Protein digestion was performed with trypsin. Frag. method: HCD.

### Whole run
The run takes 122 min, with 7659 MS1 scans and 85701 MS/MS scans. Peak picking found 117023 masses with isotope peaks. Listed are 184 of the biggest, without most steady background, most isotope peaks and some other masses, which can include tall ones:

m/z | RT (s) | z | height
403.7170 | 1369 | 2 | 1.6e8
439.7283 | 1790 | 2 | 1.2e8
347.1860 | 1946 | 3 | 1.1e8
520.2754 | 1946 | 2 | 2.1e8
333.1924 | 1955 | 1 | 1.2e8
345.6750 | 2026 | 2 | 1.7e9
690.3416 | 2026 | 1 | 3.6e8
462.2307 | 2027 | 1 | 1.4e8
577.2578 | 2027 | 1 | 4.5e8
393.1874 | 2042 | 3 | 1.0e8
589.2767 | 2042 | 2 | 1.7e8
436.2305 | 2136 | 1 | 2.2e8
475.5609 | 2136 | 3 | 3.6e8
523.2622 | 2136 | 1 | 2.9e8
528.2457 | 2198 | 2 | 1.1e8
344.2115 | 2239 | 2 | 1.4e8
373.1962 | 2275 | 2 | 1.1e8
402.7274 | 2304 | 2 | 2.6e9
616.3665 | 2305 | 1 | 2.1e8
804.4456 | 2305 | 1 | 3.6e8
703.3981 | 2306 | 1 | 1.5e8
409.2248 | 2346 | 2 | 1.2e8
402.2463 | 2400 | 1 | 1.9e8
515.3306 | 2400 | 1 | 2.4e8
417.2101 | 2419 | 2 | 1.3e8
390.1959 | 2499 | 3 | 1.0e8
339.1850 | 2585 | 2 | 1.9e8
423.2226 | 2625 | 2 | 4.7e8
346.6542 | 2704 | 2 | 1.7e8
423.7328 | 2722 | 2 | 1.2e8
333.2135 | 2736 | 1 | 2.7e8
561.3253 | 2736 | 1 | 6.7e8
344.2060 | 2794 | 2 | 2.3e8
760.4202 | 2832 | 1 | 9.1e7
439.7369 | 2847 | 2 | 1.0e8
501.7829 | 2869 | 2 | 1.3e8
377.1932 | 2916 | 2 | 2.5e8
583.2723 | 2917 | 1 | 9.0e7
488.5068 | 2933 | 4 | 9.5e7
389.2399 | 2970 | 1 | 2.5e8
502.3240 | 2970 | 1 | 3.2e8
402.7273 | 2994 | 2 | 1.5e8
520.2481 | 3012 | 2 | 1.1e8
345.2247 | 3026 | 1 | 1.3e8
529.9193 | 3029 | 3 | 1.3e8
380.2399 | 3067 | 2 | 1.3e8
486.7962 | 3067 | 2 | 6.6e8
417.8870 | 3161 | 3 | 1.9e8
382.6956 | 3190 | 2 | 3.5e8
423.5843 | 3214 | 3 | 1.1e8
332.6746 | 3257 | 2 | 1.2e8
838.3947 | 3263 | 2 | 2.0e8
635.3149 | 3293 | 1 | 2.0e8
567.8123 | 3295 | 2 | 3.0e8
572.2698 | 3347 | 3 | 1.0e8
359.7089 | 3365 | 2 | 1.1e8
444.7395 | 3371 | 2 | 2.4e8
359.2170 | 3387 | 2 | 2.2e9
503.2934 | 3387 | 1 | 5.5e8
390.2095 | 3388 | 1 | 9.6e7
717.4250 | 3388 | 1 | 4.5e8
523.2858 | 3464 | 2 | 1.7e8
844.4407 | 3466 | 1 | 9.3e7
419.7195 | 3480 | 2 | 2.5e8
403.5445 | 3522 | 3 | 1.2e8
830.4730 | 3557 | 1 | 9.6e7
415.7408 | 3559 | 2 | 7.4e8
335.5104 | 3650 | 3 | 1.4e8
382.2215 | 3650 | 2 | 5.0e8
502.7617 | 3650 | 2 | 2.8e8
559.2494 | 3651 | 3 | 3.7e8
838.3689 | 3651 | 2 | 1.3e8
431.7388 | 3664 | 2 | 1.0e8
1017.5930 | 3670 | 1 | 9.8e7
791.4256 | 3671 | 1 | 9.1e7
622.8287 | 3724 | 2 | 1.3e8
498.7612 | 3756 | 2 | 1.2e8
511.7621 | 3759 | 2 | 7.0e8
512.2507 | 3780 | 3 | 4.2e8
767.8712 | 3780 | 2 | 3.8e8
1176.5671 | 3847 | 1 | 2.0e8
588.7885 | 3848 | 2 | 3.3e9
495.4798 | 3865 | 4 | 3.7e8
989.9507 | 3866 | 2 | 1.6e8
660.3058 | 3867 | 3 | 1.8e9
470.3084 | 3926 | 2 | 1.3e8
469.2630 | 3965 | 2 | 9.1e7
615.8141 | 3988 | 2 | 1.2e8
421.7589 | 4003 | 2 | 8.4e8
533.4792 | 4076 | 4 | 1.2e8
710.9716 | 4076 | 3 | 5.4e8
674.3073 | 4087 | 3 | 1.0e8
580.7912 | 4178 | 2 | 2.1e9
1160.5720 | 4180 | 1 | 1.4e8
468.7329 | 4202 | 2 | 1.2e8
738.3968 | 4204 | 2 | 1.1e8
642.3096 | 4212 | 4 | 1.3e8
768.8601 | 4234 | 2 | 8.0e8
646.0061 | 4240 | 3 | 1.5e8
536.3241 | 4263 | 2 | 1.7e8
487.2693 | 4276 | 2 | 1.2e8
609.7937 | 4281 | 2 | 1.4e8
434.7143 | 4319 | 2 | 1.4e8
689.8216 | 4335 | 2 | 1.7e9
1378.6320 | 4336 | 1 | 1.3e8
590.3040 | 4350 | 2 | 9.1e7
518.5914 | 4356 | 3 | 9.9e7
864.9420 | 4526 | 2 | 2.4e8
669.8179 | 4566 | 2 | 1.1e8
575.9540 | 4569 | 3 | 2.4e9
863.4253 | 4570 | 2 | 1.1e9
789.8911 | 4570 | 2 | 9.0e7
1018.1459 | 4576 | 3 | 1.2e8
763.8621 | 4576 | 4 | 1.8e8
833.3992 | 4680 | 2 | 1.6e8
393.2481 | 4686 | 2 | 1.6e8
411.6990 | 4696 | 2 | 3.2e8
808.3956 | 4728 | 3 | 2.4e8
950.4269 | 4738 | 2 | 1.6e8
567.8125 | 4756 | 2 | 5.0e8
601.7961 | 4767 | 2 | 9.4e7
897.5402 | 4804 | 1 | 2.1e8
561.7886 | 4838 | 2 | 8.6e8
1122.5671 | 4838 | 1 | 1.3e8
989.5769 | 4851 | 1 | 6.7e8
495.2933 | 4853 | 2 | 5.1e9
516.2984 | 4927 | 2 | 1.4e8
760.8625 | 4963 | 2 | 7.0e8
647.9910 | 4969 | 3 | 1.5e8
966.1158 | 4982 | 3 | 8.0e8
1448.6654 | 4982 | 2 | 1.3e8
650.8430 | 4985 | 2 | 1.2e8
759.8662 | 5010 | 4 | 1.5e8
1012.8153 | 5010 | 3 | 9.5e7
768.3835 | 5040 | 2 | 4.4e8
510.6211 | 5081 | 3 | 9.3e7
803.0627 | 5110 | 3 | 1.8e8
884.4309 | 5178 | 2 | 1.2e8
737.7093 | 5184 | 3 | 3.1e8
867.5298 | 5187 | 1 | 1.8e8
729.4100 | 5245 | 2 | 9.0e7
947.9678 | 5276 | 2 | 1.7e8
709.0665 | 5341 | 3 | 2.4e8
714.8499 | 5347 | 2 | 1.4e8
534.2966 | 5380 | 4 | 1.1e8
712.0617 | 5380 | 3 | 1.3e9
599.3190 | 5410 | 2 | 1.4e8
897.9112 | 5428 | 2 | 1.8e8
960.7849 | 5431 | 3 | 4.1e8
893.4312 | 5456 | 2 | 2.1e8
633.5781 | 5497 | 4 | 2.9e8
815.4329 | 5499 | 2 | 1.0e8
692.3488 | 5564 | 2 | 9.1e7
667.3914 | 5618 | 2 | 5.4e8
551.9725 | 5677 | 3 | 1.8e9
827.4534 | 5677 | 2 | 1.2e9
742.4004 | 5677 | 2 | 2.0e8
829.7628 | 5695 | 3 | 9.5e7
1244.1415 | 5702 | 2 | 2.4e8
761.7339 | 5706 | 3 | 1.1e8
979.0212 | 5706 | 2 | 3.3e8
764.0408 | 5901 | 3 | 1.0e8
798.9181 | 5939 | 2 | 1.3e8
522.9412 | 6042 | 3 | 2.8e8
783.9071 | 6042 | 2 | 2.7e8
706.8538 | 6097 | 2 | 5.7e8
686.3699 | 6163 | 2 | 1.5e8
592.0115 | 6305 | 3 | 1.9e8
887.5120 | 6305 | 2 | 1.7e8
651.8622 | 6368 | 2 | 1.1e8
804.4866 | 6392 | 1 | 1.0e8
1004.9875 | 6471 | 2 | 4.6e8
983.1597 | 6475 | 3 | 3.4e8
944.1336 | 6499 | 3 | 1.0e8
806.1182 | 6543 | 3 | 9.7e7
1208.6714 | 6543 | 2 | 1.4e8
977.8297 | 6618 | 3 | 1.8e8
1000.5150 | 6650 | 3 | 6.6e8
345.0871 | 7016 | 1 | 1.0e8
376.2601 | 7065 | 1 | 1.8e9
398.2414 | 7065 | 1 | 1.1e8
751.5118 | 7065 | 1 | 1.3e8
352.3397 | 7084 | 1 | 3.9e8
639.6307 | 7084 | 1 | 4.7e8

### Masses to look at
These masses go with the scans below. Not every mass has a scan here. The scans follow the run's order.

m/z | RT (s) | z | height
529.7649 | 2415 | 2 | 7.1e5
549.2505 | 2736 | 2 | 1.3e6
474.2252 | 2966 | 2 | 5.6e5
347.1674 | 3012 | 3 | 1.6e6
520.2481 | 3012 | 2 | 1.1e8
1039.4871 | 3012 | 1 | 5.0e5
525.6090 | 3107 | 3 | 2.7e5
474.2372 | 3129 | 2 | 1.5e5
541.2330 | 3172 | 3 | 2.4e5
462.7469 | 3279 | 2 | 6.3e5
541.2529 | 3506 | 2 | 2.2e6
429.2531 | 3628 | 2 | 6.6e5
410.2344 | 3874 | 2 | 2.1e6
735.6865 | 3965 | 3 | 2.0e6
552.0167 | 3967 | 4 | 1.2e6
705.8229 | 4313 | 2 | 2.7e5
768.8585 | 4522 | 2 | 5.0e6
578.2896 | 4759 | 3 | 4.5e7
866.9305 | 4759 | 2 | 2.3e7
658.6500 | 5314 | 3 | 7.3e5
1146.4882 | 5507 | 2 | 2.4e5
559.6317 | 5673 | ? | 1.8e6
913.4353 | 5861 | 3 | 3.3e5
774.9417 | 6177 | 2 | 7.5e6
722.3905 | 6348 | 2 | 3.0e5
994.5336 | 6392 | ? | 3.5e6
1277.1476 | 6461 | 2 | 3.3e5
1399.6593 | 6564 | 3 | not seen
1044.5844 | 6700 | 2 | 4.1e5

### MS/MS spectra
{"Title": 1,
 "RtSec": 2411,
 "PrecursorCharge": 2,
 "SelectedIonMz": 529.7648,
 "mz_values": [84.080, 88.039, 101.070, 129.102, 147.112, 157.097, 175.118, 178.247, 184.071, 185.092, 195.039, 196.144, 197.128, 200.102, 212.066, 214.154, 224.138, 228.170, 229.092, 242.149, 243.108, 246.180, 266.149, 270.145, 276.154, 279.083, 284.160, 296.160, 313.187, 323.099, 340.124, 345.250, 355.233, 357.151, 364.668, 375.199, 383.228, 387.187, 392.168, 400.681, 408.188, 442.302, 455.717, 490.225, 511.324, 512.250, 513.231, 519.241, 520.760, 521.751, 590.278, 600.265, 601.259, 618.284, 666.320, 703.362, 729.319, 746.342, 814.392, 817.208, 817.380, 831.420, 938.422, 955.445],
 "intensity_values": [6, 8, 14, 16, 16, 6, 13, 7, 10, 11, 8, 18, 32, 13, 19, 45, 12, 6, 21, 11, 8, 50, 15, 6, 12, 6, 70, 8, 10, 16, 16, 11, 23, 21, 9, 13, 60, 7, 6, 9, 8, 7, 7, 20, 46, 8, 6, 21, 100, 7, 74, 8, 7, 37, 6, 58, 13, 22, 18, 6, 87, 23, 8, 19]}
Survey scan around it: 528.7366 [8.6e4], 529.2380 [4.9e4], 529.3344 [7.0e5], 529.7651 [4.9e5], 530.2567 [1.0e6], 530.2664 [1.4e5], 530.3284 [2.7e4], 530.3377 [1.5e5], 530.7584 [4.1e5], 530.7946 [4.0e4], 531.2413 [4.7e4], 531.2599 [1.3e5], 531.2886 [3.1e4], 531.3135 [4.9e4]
Putative peptide: QIAQQDAER
Conf.: near certain, 99%
Identified fragments:
88.04,Imm-D
101.07,a1+
175.12,y1+
214.15,a2+
224.14,b2-H2O+
242.15,b2+
296.16,b3-NH3+
313.19,b3+
364.67,y6-H2O++
375.20,y3+
400.68,y7-NH3++
490.23,y4+
520.76,precursor-H2O++
601.26,y5-NH3+
618.28,y5+
666.32,b6-H2O+
729.32,y6-NH3+
746.34,y6+
817.38,y7+
Probably mixed in: NNQIANEEK/2 at m/z 530.26, with y1+ 147.11, b2+ 229.09, y2+ 276.15, b3+ 357.15, y4+ 519.24, y5+ 590.28, y6+ 703.36, y7+ 831.42

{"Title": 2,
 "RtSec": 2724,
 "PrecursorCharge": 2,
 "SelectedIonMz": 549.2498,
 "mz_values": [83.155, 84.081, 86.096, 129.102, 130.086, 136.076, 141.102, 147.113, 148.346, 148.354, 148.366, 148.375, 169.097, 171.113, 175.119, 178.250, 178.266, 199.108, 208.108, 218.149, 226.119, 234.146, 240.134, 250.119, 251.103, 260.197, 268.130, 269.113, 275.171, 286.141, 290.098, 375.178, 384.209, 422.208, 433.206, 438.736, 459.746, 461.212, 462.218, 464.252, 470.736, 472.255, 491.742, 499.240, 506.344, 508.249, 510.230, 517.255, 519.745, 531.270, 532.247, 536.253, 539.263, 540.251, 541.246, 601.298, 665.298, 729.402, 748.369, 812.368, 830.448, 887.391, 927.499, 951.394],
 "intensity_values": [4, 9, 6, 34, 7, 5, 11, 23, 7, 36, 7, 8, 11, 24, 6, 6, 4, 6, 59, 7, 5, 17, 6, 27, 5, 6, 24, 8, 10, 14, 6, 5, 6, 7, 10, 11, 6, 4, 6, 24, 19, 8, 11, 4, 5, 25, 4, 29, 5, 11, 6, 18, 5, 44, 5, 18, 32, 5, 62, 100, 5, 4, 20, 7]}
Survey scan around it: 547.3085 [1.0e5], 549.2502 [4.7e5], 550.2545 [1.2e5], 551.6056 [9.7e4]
Putative peptide: (ac)-DKFENM(ox)GAK
Conf.: very likely, 85%
Competing matches: something unlisted, long shot, 15%
Identified fragments:
84.08,Imm-K-NH3
129.10,y1-H2O+
130.09,y1-NH3+
147.11,y1+
218.15,y2+
268.13,b2-H2O+
269.11,b2-NH3+
275.17,y3+
286.14,b2+
422.21,y4+
433.21,b3+
438.74,y8-CH4SO++
462.22,y8-NH3++
470.74,y8++
472.26,y5-CH4SO+
517.26,precursor-CH4SO++
536.25,y5+
540.25,precursor-H2O++
601.30,y6-CH4SO+
665.30,y6+
748.37,y7-CH4SO+
812.37,y7+
887.39,b8-CH4SO+
951.39,b8+

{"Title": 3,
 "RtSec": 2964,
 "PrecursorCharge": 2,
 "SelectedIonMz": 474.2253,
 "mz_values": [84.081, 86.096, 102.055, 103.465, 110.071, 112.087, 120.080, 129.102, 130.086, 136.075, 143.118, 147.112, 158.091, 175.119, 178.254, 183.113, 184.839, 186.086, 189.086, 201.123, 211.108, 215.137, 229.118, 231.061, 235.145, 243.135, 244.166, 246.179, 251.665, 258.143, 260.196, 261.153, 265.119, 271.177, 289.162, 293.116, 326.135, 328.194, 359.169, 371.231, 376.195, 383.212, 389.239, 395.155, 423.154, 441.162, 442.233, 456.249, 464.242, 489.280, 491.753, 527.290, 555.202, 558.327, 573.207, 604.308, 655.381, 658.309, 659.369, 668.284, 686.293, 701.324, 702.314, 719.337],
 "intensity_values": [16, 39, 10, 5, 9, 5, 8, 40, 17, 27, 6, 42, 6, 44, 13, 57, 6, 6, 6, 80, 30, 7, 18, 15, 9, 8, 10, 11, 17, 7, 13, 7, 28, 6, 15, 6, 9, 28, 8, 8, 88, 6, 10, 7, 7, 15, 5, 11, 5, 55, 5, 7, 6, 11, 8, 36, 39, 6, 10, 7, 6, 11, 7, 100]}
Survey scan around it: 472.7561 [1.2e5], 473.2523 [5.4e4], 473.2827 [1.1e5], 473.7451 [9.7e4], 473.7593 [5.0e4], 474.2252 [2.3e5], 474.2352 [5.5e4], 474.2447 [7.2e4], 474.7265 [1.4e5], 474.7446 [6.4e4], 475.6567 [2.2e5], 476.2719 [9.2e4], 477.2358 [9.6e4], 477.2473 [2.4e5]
Putative peptide: EVDDLSNR
Conf.: near certain, 99%
Identified fragments:
86.10,Imm-L/I
102.06,a1+
112.09,Imm-R-NH3
158.09,y1-NH3+
175.12,y1+
201.12,a2+
211.11,b2-H2O+
229.12,b2+
231.06,DD internal
289.16,y2+
326.14,b3-H2O+
359.17,y3-NH3+
376.20,y3+
441.16,b4-H2O+
489.28,y4+
604.31,y5+
701.32,y6-H2O+
702.31,y6-NH3+
719.34,y6+

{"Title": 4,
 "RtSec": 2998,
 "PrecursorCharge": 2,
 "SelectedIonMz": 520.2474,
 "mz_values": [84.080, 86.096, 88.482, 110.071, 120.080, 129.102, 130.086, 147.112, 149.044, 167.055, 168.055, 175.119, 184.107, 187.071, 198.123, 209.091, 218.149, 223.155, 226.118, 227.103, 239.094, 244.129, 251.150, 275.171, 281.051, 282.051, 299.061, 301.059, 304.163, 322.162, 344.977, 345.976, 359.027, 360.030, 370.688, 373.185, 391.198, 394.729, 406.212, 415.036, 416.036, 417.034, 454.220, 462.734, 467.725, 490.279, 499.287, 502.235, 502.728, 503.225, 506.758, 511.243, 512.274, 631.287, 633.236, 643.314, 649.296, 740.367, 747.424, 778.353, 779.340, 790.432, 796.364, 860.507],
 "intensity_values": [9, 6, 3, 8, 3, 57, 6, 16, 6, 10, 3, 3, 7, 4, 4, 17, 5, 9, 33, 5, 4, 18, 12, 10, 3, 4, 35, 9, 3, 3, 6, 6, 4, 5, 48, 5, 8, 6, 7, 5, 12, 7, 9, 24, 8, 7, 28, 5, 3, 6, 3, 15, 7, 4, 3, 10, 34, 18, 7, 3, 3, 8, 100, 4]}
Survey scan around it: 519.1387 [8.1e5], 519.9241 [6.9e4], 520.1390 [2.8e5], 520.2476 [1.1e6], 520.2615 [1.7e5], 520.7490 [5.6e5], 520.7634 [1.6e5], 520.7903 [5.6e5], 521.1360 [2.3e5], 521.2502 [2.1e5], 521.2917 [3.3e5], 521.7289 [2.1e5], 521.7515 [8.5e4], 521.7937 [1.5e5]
Relative to scan 2, this peptide measures about 58.00 Da lighter. Recurring here: that scan's y1+, y2+ and y3+.
Putative peptide: DKFENMGAK
Conf.: near certain, 99%
Identified fragments:
84.08,Imm-K-NH3
120.08,Imm-F
129.10,y1-H2O+
130.09,y1-NH3+
147.11,y1+
218.15,y2+
226.12,b2-H2O+
227.10,b2-NH3+
244.13,b2+
275.17,y3+
373.19,b3-H2O+
391.20,b3+
406.21,y4+
454.22,y8-NH3++
462.73,y8++
503.23,y5-NH3+
511.24,precursor-H2O++
631.29,y6-H2O+
649.30,y6+
778.35,y7-H2O+
779.34,y7-NH3+
796.36,y7+

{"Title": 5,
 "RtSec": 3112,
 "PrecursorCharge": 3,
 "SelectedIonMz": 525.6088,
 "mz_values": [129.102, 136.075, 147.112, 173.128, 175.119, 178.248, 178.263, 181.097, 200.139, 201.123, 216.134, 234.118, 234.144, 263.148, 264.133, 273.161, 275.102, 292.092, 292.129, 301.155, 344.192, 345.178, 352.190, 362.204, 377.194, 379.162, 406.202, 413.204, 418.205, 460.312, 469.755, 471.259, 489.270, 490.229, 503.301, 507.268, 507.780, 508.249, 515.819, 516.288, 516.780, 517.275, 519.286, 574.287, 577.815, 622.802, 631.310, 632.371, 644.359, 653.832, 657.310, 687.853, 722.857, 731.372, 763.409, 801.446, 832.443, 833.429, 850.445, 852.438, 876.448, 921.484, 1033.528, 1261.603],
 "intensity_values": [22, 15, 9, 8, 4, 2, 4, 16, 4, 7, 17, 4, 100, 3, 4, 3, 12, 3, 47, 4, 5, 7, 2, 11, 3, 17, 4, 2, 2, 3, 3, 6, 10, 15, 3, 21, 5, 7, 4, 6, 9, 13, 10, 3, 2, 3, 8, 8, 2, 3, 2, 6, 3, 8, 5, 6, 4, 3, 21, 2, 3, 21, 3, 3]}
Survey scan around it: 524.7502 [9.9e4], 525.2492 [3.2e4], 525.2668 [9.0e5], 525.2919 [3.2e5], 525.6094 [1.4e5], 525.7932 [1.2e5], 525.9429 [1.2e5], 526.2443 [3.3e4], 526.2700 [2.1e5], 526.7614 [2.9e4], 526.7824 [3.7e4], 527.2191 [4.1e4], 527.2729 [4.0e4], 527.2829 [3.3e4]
Putative peptide: LSINN(deam)SKQGESQLR
Conf.: toss-up, 50%
Competing matches: LSINNSKQ(deam)GESQLR, long shot, 25%; LSINNSKQGESQ(deam)LR, long shot, 5%; something unlisted, long shot, 20%
Identified fragments (first sequence):
173.13,a2+
175.12,y1+
201.12,b2+
345.18,y6++
503.30,y4+
516.78,y9++
574.29,y10++
622.80,y11-NH3++
631.31,y11++
687.85,y12++
722.86,y13-NH3++
731.37,y13++
1261.60,y11+

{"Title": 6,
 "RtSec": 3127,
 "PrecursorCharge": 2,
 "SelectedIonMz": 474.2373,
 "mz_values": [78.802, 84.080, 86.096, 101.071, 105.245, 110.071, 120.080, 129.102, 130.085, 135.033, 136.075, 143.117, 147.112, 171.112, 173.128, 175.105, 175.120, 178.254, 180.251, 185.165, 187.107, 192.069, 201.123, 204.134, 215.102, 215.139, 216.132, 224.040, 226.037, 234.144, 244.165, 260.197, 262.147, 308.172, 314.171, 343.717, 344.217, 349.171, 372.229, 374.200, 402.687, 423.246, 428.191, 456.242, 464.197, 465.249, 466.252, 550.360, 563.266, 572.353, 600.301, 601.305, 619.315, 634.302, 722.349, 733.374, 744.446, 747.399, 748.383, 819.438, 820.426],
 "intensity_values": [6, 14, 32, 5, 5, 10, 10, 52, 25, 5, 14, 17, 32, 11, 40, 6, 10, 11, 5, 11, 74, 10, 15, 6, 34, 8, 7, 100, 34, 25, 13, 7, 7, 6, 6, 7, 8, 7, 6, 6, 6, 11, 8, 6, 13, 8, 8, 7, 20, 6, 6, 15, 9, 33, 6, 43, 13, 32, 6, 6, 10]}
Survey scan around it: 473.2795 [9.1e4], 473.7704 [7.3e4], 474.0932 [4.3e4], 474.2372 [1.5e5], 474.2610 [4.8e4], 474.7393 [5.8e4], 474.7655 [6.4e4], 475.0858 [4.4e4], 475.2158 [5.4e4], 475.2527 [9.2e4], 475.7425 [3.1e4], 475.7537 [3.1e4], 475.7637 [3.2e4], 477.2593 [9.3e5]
Putative peptide: DVVAVDDSK
Conf.: near certain, 99%
Identified fragments:
84.08,Imm-K-NH3
129.10,y1-H2O+
130.09,y1-NH3+
147.11,y1+
187.11,a2+
215.10,b2+
216.13,y2-H2O+
234.14,y2+
314.17,b3+
349.17,y3+
464.20,y4+
563.27,y5+
634.30,y6+
733.37,y7+

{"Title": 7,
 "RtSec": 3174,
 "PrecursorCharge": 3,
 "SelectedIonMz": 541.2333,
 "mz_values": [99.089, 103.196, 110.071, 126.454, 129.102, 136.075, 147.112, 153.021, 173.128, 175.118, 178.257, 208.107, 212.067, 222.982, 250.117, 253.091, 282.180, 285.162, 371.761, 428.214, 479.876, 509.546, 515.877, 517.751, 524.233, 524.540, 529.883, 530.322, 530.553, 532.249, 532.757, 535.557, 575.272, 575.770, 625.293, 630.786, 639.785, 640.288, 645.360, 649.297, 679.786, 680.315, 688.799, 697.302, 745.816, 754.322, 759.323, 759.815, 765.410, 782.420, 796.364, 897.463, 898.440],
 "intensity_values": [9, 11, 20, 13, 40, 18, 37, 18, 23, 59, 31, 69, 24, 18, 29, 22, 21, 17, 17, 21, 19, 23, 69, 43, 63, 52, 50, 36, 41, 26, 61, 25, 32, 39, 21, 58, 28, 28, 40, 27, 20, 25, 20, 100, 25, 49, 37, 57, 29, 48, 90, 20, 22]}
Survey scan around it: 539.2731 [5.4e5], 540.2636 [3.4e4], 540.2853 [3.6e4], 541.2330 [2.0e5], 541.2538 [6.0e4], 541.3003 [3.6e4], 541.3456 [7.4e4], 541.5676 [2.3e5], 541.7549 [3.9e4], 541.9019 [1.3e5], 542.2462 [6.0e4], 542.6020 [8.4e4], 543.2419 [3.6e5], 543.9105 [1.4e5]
Putative peptide: NNDEDHDHDELLR
Conf.: near certain, 99%
Identified fragments:
110.07,Imm-H
175.12,y1+
212.07,b2-NH3+
517.75,y8++
530.32,y4+
535.56,precursor-NH3+++
575.27,y9++
575.77,y9++ isotope
630.79,y10-H2O++
639.79,y10++
640.29,y10++ isotope
645.36,y5+
688.80,y11-NH3++
697.30,y11++
745.82,y12-NH3++
754.32,y12++
782.42,y6+

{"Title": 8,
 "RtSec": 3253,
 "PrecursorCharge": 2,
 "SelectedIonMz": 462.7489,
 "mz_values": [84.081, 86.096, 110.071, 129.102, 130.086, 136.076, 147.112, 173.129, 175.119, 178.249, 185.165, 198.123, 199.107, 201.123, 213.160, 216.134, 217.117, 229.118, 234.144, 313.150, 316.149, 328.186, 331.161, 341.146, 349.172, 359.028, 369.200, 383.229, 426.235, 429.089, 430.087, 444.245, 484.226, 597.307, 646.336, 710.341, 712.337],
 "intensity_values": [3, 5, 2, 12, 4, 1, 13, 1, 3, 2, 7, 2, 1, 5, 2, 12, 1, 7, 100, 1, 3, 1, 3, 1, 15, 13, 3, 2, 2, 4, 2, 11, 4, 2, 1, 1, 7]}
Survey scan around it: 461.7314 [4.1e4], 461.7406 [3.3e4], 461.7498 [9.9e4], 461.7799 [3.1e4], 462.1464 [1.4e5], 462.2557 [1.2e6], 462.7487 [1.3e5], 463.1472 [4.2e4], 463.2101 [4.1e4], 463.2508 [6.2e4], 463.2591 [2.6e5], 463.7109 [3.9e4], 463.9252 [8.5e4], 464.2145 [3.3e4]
Putative peptide: LVDIN(deam)GHR
Conf.: likely, 80%
Competing matches: something unlisted, long shot, 20%
Identified fragments:
86.10,Imm-L/I
110.07,Imm-H
175.12,y1+
185.17,a2+
213.16,b2+
328.19,b3+
369.20,y3+
484.23,y4+
597.31,y5+
712.34,y6+

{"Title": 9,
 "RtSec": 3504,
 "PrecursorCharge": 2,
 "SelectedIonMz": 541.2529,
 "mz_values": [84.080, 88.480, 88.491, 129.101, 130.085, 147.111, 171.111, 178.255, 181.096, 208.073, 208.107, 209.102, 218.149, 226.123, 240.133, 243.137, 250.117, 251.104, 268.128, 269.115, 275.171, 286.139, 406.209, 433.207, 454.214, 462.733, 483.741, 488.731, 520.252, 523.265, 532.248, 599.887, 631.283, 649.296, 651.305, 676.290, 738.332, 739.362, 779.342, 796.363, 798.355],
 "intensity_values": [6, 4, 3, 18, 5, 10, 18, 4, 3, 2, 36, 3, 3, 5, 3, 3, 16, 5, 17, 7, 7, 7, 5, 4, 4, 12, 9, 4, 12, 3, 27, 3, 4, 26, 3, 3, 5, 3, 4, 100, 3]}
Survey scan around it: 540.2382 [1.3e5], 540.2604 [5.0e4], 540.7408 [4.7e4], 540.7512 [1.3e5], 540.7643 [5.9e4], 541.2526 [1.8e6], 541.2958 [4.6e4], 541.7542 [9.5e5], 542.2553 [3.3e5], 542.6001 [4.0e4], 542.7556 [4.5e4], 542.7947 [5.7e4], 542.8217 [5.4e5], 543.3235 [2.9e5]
Against scan 2, this peptide measures about 15.99 Da lighter. Recurring here: scan 2's b2+, b3+, y1+, y2+ and y3+. Moved by the same mass, divided by the ion's charge: that scan's y4+ to 406.21, y5+ to 520.25, y6+ to 649.30, y7+ to 796.36, y8++ to 462.73.
Putative peptide: (ac)-DKFENMGAK
Conf.: very likely, 85%
Competing matches: something unlisted, long shot, 15%
Identified fragments:
84.08,Imm-K-NH3
129.10,y1-H2O+
130.09,y1-NH3+
147.11,y1+
218.15,y2+
268.13,b2-H2O+
269.12,b2-NH3+
275.17,y3+
286.14,b2+
406.21,y4+
433.21,b3+
454.21,y8-NH3++
462.73,y8++
520.25,y5+
532.25,precursor-H2O++
631.28,y6-H2O+
649.30,y6+
676.29,b5+
779.34,y7-NH3+
796.36,y7+

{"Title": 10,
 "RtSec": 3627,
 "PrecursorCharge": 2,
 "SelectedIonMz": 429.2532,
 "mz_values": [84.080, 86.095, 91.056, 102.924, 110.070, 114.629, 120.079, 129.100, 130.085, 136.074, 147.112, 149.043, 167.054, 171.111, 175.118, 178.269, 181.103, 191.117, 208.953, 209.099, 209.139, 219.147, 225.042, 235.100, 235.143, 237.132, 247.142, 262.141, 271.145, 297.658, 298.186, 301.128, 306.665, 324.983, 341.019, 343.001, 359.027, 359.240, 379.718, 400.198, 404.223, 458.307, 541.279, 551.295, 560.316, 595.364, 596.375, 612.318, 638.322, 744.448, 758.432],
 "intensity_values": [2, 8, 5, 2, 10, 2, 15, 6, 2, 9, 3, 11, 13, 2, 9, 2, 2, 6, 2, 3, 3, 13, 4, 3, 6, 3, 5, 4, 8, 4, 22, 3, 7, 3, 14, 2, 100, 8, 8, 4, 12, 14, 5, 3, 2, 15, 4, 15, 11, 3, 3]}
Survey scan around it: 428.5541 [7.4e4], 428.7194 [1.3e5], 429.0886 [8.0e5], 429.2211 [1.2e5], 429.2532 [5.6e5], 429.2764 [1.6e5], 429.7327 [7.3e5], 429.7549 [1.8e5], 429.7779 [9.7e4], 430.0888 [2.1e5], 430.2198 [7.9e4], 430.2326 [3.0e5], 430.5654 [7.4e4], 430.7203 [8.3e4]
Putative peptide: VYHVALR
Conf.: very likely, 95%
Identified fragments:
86.10,Imm-L/I
110.07,Imm-H
136.07,Imm-Y
175.12,y1+
235.14,a2+
298.19,y5++
359.24,y3+
379.72,y6++
400.20,b3+
458.31,y4+
595.36,y5+
758.43,y6+

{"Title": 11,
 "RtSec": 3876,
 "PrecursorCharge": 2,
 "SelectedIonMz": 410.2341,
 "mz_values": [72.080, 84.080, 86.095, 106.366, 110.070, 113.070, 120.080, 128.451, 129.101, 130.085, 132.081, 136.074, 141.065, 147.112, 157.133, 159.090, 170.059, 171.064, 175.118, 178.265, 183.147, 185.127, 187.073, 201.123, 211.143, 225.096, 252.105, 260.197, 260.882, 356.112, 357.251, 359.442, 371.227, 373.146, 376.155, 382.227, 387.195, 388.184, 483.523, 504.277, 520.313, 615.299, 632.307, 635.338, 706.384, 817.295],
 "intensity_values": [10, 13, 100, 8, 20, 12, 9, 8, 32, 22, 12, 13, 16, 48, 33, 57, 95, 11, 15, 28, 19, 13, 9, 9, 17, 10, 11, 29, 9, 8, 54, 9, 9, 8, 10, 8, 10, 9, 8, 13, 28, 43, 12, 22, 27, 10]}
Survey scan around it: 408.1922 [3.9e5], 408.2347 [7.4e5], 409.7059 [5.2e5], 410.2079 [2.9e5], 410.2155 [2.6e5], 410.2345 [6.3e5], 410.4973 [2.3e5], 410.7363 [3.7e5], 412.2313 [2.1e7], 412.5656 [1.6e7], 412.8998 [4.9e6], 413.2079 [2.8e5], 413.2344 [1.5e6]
Putative peptide: LADYPIK
Conf.: near certain, 99%
Identified fragments:
84.08,Imm-K-NH3
86.10,Imm-L/I
129.10,y1-H2O+
130.09,y1-NH3+
136.07,Imm-Y
147.11,y1+
157.13,a2+
185.13,b2+
260.20,y2+
357.25,y3+
520.31,y4+
635.34,y5+
706.38,y6+

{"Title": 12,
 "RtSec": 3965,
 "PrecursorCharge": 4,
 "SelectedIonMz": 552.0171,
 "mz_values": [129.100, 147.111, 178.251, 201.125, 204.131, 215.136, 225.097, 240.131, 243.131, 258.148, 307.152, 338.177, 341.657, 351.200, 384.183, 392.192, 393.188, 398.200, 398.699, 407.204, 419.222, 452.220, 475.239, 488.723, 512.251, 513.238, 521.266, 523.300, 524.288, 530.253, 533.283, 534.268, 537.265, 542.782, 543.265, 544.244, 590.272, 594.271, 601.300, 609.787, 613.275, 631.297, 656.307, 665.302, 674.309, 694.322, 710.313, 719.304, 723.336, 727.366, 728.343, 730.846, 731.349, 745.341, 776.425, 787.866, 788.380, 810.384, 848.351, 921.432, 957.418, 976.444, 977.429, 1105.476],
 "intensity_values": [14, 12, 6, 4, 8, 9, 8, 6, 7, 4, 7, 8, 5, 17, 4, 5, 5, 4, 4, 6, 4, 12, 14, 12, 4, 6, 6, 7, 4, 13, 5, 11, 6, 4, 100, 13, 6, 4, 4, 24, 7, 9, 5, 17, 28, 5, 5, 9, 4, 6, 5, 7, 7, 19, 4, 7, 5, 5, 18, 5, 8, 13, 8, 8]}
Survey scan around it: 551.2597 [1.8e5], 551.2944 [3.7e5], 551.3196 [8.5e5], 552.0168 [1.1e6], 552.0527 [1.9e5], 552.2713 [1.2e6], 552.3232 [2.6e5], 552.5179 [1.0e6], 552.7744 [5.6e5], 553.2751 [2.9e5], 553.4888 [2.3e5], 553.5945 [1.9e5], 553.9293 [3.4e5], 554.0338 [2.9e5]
Putative peptide: KGESQTNIEIEKEEDWNR
Conf.: near certain, 99%
Identified fragments:
307.15,b6-H2O++
384.18,b4-H2O+
475.24,y3+
488.72,y7++
512.25,b5-H2O+
513.24,b5-NH3+
530.25,b5+
544.24,y8-H2O++
590.27,y4+
609.79,y9++
631.30,b6+
665.30,y10-H2O++
674.31,y10++
719.30,y5+
730.85,y11++
731.35,y11++ isotope
745.34,b7+
787.87,y12++
848.35,y6+
976.44,y7+
1105.48,y8+

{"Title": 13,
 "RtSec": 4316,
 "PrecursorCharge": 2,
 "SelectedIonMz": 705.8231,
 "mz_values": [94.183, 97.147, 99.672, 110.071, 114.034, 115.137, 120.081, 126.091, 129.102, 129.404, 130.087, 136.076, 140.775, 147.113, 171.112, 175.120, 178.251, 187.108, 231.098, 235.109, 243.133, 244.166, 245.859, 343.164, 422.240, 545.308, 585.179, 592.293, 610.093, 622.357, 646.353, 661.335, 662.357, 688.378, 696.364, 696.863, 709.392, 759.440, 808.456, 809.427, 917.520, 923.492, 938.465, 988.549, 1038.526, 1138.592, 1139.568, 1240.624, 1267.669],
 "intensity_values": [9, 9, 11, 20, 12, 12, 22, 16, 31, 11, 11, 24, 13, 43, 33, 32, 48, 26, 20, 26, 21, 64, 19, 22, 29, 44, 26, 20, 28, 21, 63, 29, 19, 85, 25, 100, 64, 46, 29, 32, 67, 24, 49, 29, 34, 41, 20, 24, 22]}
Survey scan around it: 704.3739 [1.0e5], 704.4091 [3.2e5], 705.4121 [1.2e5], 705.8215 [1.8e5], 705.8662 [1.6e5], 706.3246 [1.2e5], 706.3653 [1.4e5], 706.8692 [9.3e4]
Putative peptide: EENDDVSTVFQK
Conf.: near certain, 99%
Identified fragments:
120.08,Imm-F
129.10,y1-H2O+
130.09,y1-NH3+
147.11,y1+
231.10,a2+
422.24,y3+
585.18,b5-H2O+
622.36,y5+
709.39,y6+
808.46,y7+
923.49,y8+
1038.53,y9+

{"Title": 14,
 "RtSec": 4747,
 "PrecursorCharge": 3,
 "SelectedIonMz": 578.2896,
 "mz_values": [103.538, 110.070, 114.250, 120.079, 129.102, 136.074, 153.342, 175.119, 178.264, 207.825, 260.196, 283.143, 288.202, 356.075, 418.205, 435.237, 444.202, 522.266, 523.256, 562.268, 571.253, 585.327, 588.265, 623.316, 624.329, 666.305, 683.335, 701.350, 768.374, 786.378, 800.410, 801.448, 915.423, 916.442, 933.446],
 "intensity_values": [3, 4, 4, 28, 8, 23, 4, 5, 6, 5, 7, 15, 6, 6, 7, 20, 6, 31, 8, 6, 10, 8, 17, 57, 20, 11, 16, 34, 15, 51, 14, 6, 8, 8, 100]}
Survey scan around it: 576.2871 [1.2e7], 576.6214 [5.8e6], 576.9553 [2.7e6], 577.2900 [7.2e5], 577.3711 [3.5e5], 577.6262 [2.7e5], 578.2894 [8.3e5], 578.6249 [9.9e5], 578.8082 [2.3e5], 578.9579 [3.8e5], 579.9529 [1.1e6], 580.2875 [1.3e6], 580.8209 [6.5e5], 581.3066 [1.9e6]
Putative peptide: EKDTNIVFYTSPYR
Conf.: near certain, 99%
Identified fragments:
120.08,Imm-F
136.07,Imm-Y
175.12,y1+
418.21,y3-NH3+
435.24,y3+
522.27,y4+
588.27,b5+
623.32,y5+
683.34,b6-H2O+
701.35,b6+
768.37,y6-H2O+
786.38,y6+
800.41,b7+
915.42,y7-H2O+
933.45,y7+

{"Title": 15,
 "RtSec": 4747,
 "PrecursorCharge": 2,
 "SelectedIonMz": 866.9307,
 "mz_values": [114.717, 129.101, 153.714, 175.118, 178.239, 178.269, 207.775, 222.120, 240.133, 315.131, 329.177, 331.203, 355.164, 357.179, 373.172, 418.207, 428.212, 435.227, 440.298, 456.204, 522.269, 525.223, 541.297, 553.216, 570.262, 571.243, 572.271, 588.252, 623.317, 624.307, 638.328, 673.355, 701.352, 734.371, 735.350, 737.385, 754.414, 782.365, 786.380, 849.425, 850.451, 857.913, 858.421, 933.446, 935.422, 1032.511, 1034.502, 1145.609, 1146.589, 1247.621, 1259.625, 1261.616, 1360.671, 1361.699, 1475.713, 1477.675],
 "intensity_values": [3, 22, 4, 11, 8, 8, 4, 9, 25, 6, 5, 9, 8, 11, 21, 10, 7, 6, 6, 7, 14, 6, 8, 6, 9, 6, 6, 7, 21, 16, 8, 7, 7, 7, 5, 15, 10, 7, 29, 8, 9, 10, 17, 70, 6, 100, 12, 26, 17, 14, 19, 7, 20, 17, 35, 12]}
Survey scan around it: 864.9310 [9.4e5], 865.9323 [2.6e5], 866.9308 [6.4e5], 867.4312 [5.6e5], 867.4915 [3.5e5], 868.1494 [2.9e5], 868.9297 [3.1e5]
The same neutral mass as scan 14, in a different charge state and at about the same time. Recurring here: that scan's b5+, b6+, y1+, y3+, y4+, y5+, y6+ and y7+.
Putative peptide: EKDTNIVFYTSPYR
Conf.: near certain, 99%
Identified fragments:
175.12,y1+
240.13,b2-H2O+
355.16,b3-H2O+
373.17,b3+
418.21,y3-NH3+
435.23,y3+
456.20,b4-H2O+
522.27,y4+
570.26,b5-H2O+
571.24,b5-NH3+
588.25,b5+
623.32,y5+
673.36,a6+
701.35,b6+
786.38,y6+
857.91,precursor-H2O++
858.42,precursor-NH3++
933.45,y7+
1032.51,y8+
1145.61,y9+
1259.63,y10+
1360.67,y11+
1475.71,y12+

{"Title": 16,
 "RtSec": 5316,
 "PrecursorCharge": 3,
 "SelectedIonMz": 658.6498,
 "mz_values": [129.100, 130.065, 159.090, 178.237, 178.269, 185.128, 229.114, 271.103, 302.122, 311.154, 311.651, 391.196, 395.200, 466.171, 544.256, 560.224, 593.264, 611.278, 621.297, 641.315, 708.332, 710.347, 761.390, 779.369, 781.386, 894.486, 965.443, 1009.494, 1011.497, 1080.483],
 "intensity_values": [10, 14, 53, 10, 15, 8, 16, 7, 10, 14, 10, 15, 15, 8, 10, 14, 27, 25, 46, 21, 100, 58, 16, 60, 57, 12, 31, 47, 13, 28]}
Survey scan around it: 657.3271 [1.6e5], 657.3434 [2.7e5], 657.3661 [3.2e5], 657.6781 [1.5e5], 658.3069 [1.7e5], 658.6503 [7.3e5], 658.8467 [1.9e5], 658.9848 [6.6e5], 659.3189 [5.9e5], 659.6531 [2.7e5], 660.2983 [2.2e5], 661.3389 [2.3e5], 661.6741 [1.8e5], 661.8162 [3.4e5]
Putative peptide: AHDSSIVAIDWASPEYGR
Conf.: near certain, 99%
Identified fragments:
159.09,Imm-W
185.13,AI internal
311.15,y5++
391.20,b8++
395.20,y3+
593.26,b6-H2O+
611.28,b6+
621.30,y5+
708.33,y6+
710.35,b7+
779.37,y7+
781.39,b8+
965.44,y8+
1009.49,b10+
1080.48,y9+

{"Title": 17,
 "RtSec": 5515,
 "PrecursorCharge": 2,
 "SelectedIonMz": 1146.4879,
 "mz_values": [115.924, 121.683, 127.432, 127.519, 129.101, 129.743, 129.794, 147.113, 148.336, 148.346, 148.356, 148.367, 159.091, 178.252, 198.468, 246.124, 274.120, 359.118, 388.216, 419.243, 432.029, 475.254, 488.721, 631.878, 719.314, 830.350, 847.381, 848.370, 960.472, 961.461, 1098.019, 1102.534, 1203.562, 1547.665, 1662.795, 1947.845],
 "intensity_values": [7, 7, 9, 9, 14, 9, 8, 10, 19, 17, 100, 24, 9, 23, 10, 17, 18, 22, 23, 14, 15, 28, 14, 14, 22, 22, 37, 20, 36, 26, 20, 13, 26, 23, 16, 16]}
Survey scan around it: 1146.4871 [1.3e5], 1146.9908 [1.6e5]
Putative peptide: SWNDELNDDGWIQDESGPSK
Conf.: very likely, 90%
Identified fragments:
129.10,y1-H2O+
147.11,y1+
159.09,Imm-W
246.12,a2+
274.12,b2+
359.12,NDE internal
388.22,y4+
475.25,y5+
719.31,y7+
830.35,y8-NH3+
847.38,y8+
960.47,y9+
1203.56,y11+
1547.67,y14+

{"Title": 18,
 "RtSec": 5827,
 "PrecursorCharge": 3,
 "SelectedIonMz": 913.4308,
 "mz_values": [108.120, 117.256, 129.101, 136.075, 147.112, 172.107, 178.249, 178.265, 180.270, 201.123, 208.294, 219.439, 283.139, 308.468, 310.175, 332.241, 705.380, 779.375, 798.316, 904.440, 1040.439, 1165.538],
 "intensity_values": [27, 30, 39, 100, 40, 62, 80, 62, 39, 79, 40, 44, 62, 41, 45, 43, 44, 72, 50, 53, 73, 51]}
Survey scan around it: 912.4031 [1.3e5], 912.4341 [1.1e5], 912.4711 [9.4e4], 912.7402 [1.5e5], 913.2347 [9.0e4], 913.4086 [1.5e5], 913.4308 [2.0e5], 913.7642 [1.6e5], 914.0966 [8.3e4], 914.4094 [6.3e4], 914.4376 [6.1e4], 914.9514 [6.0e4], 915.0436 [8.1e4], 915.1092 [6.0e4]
Putative peptide: LSAPGQPGLYIDQDELEIDEDEYK picked at isotope +1
Conf.: toss-up, 60%
Competing matches: something unlisted, toss-up, 40%
Identified fragments:
129.10,y1-H2O+
136.08,Imm-Y
147.11,y1+
201.12,b2+
283.14,PGQ internal
310.18,y2+
798.32,y6+
1040.44,y8+

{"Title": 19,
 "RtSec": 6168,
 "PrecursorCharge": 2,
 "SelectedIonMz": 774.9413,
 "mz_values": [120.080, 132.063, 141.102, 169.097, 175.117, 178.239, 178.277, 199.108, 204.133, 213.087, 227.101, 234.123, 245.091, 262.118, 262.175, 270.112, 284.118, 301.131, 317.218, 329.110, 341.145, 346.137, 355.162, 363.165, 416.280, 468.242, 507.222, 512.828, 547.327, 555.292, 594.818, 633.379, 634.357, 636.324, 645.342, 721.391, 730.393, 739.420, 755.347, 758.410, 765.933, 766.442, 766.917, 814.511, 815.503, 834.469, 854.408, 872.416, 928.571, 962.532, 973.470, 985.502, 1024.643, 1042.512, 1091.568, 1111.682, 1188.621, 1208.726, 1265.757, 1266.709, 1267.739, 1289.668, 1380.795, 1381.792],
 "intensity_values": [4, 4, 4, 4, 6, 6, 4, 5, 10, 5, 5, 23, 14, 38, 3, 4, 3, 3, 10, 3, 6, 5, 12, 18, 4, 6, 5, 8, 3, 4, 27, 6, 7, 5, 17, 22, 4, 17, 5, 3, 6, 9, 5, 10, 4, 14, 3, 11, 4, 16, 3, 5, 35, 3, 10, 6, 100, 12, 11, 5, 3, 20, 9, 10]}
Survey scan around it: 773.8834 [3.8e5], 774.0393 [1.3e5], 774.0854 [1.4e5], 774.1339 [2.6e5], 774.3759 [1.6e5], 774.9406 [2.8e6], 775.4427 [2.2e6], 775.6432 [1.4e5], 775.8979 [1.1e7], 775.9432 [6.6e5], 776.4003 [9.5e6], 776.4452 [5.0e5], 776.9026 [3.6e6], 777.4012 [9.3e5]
Putative peptide: APDGPSPLSLNLLVR
Conf.: near certain, 99%
Identified fragments:
141.10,a2+
169.10,b2+
175.12,y1+
341.15,b4+
507.22,b6-H2O+
512.83,y9++
633.38,y12++
739.42,y14++
765.93,precursor-H2O++
814.51,y7+
1024.64,y9+
1111.68,y10+
1208.73,y11+
1265.76,y12+
1380.80,y13+
1381.79,y13+ isotope

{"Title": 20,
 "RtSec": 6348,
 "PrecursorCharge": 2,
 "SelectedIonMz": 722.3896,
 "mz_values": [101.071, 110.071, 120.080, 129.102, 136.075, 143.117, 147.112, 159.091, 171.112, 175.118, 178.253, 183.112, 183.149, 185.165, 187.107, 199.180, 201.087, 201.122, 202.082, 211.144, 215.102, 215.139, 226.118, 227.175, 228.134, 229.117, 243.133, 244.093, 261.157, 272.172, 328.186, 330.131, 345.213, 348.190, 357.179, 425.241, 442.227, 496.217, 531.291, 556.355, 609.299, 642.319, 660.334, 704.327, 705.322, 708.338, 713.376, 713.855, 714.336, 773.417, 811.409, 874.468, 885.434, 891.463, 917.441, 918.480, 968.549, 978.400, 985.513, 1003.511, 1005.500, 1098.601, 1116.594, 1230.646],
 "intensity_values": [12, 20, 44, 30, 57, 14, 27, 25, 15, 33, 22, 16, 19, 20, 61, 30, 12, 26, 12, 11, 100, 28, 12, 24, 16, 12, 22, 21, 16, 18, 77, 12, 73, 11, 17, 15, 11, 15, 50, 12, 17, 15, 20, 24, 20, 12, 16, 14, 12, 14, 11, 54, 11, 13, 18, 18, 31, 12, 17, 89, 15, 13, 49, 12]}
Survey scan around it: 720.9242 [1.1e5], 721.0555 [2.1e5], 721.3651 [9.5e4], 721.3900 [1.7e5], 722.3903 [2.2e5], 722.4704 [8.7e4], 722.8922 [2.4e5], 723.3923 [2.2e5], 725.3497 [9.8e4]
Putative peptide: DVLLETLEWPTK
Conf.: near certain, 99%
Identified fragments:
129.10,y1-H2O+
147.11,y1+
159.09,Imm-W
187.11,a2+
199.18,LL-CO internal
215.10,b2+
215.14,TL internal
227.18,LL internal
243.13,LE internal
328.19,b3+
345.21,y3+
531.29,y4+
642.32,y5-H2O+
660.33,y5+
713.38,precursor-H2O++
773.42,y6+
874.47,y7+
1003.51,y8+
1116.59,y9+

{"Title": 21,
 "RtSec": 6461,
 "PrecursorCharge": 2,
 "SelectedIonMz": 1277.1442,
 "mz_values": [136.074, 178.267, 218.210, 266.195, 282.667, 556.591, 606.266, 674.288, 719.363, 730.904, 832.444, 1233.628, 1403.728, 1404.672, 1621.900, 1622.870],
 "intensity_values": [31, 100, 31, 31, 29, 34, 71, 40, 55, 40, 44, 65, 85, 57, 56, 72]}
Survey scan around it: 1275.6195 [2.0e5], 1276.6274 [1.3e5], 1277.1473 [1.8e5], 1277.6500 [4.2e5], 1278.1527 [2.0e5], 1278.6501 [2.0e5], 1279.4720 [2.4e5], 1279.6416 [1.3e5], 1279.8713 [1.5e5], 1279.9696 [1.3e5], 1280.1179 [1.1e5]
Putative peptide: LSNDNFLQFAGLSSQVLIDENTK
Conf.: toss-up, 60%
Competing matches: something unlisted, toss-up, 40%
Identified fragments:
606.27,y5+
674.29,b6-NH3+
719.36,y6+
832.44,y7+
1233.63,y11+
1403.73,y13+

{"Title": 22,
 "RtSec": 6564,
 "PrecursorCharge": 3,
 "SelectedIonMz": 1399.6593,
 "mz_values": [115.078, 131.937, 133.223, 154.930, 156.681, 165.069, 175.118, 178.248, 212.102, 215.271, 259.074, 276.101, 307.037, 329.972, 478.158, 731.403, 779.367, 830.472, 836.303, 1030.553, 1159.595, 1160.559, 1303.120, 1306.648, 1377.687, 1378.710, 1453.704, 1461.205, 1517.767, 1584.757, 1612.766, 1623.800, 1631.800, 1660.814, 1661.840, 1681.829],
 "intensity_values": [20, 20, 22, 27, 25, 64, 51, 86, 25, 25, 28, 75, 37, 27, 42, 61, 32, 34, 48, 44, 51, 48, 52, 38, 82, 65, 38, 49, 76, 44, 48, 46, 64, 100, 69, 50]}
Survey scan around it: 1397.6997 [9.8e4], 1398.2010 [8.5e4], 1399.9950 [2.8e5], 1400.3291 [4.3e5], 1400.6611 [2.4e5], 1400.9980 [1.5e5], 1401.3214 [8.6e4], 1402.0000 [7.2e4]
Putative peptide: M(ox)QSDTQEVNDITTLATLHYNGSTPADAFEAEVTNILDR
Conf.: very likely, 90%
Identified fragments:
175.12,y1+
212.10,b2-CH4SO+
259.07,b2-NH3+
276.10,b2+
478.16,b4+
731.40,y6+
830.47,y7+
836.30,b7+
1030.55,y9+
1159.60,y10+
1160.56,y21++
1303.12,y24++
1306.65,y11+
1377.69,y12+
1631.80,y30++
1660.81,y15+

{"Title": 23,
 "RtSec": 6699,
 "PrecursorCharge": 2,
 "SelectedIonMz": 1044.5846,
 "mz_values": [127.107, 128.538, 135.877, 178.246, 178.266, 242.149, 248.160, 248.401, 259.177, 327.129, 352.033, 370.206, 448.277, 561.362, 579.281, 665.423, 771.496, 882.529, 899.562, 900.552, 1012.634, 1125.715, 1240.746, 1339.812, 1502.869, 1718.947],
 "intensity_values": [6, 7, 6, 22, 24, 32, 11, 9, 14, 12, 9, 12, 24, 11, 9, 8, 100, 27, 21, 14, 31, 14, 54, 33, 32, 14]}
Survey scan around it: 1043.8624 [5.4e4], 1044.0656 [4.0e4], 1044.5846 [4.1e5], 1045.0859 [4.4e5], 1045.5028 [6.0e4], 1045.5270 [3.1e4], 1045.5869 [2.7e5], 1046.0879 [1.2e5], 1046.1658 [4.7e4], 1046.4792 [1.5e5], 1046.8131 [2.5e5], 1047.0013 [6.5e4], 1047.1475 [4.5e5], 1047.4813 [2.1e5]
Putative peptide: AGLQSEYVDLLQPLLSLTK
Conf.: near certain, 99%
Identified fragments:
242.15,b3+
248.16,y2+
370.21,b4+
448.28,y4+
561.36,y5+
771.50,y7+
882.53,y8-NH3+
899.56,y8+
1012.63,y9+
1125.72,y10+
1240.75,y11+
1339.81,y12+
1502.87,y13+
1718.95,y15+

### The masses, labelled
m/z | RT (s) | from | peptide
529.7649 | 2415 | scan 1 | QIAQQDAER
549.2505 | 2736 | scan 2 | (ac)-DKFENM(ox)GAK
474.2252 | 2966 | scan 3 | EVDDLSNR
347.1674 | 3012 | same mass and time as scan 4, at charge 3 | DKFENMGAK
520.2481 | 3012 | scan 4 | DKFENMGAK
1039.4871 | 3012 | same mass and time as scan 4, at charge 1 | DKFENMGAK
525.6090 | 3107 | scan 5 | LSINN(deam)SKQGESQLR (site uncertain)
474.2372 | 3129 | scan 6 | DVVAVDDSK
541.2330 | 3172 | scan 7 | NNDEDHDHDELLR
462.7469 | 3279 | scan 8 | LVDIN(deam)GHR (uncertain)
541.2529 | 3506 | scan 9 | (ac)-DKFENMGAK
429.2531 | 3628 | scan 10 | VYHVALR
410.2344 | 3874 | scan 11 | LADYPIK
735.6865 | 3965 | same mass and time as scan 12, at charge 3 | KGESQTNIEIEKEEDWNR
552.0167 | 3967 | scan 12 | KGESQTNIEIEKEEDWNR
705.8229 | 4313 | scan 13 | EENDDVSTVFQK
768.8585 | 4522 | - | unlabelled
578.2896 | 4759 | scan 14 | EKDTNIVFYTSPYR
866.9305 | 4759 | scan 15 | EKDTNIVFYTSPYR
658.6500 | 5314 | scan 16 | AHDSSIVAIDWASPEYGR
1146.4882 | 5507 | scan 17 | SWNDELNDDGWIQDESGPSK
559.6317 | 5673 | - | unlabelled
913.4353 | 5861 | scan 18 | LSAPGQPGLYIDQDELEIDEDEYK picked at isotope +1 (uncertain)
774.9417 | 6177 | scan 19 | APDGPSPLSLNLLVR
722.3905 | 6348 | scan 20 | DVLLETLEWPTK
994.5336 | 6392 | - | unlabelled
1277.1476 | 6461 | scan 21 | LSNDNFLQFAGLSSQVLIDENTK (uncertain)
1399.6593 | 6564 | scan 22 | M(ox)QSDTQEVNDITTLATLHYNGSTPADAFEAEVTNILDR
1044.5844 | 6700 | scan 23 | AGLQSEYVDLLQPLLSLTK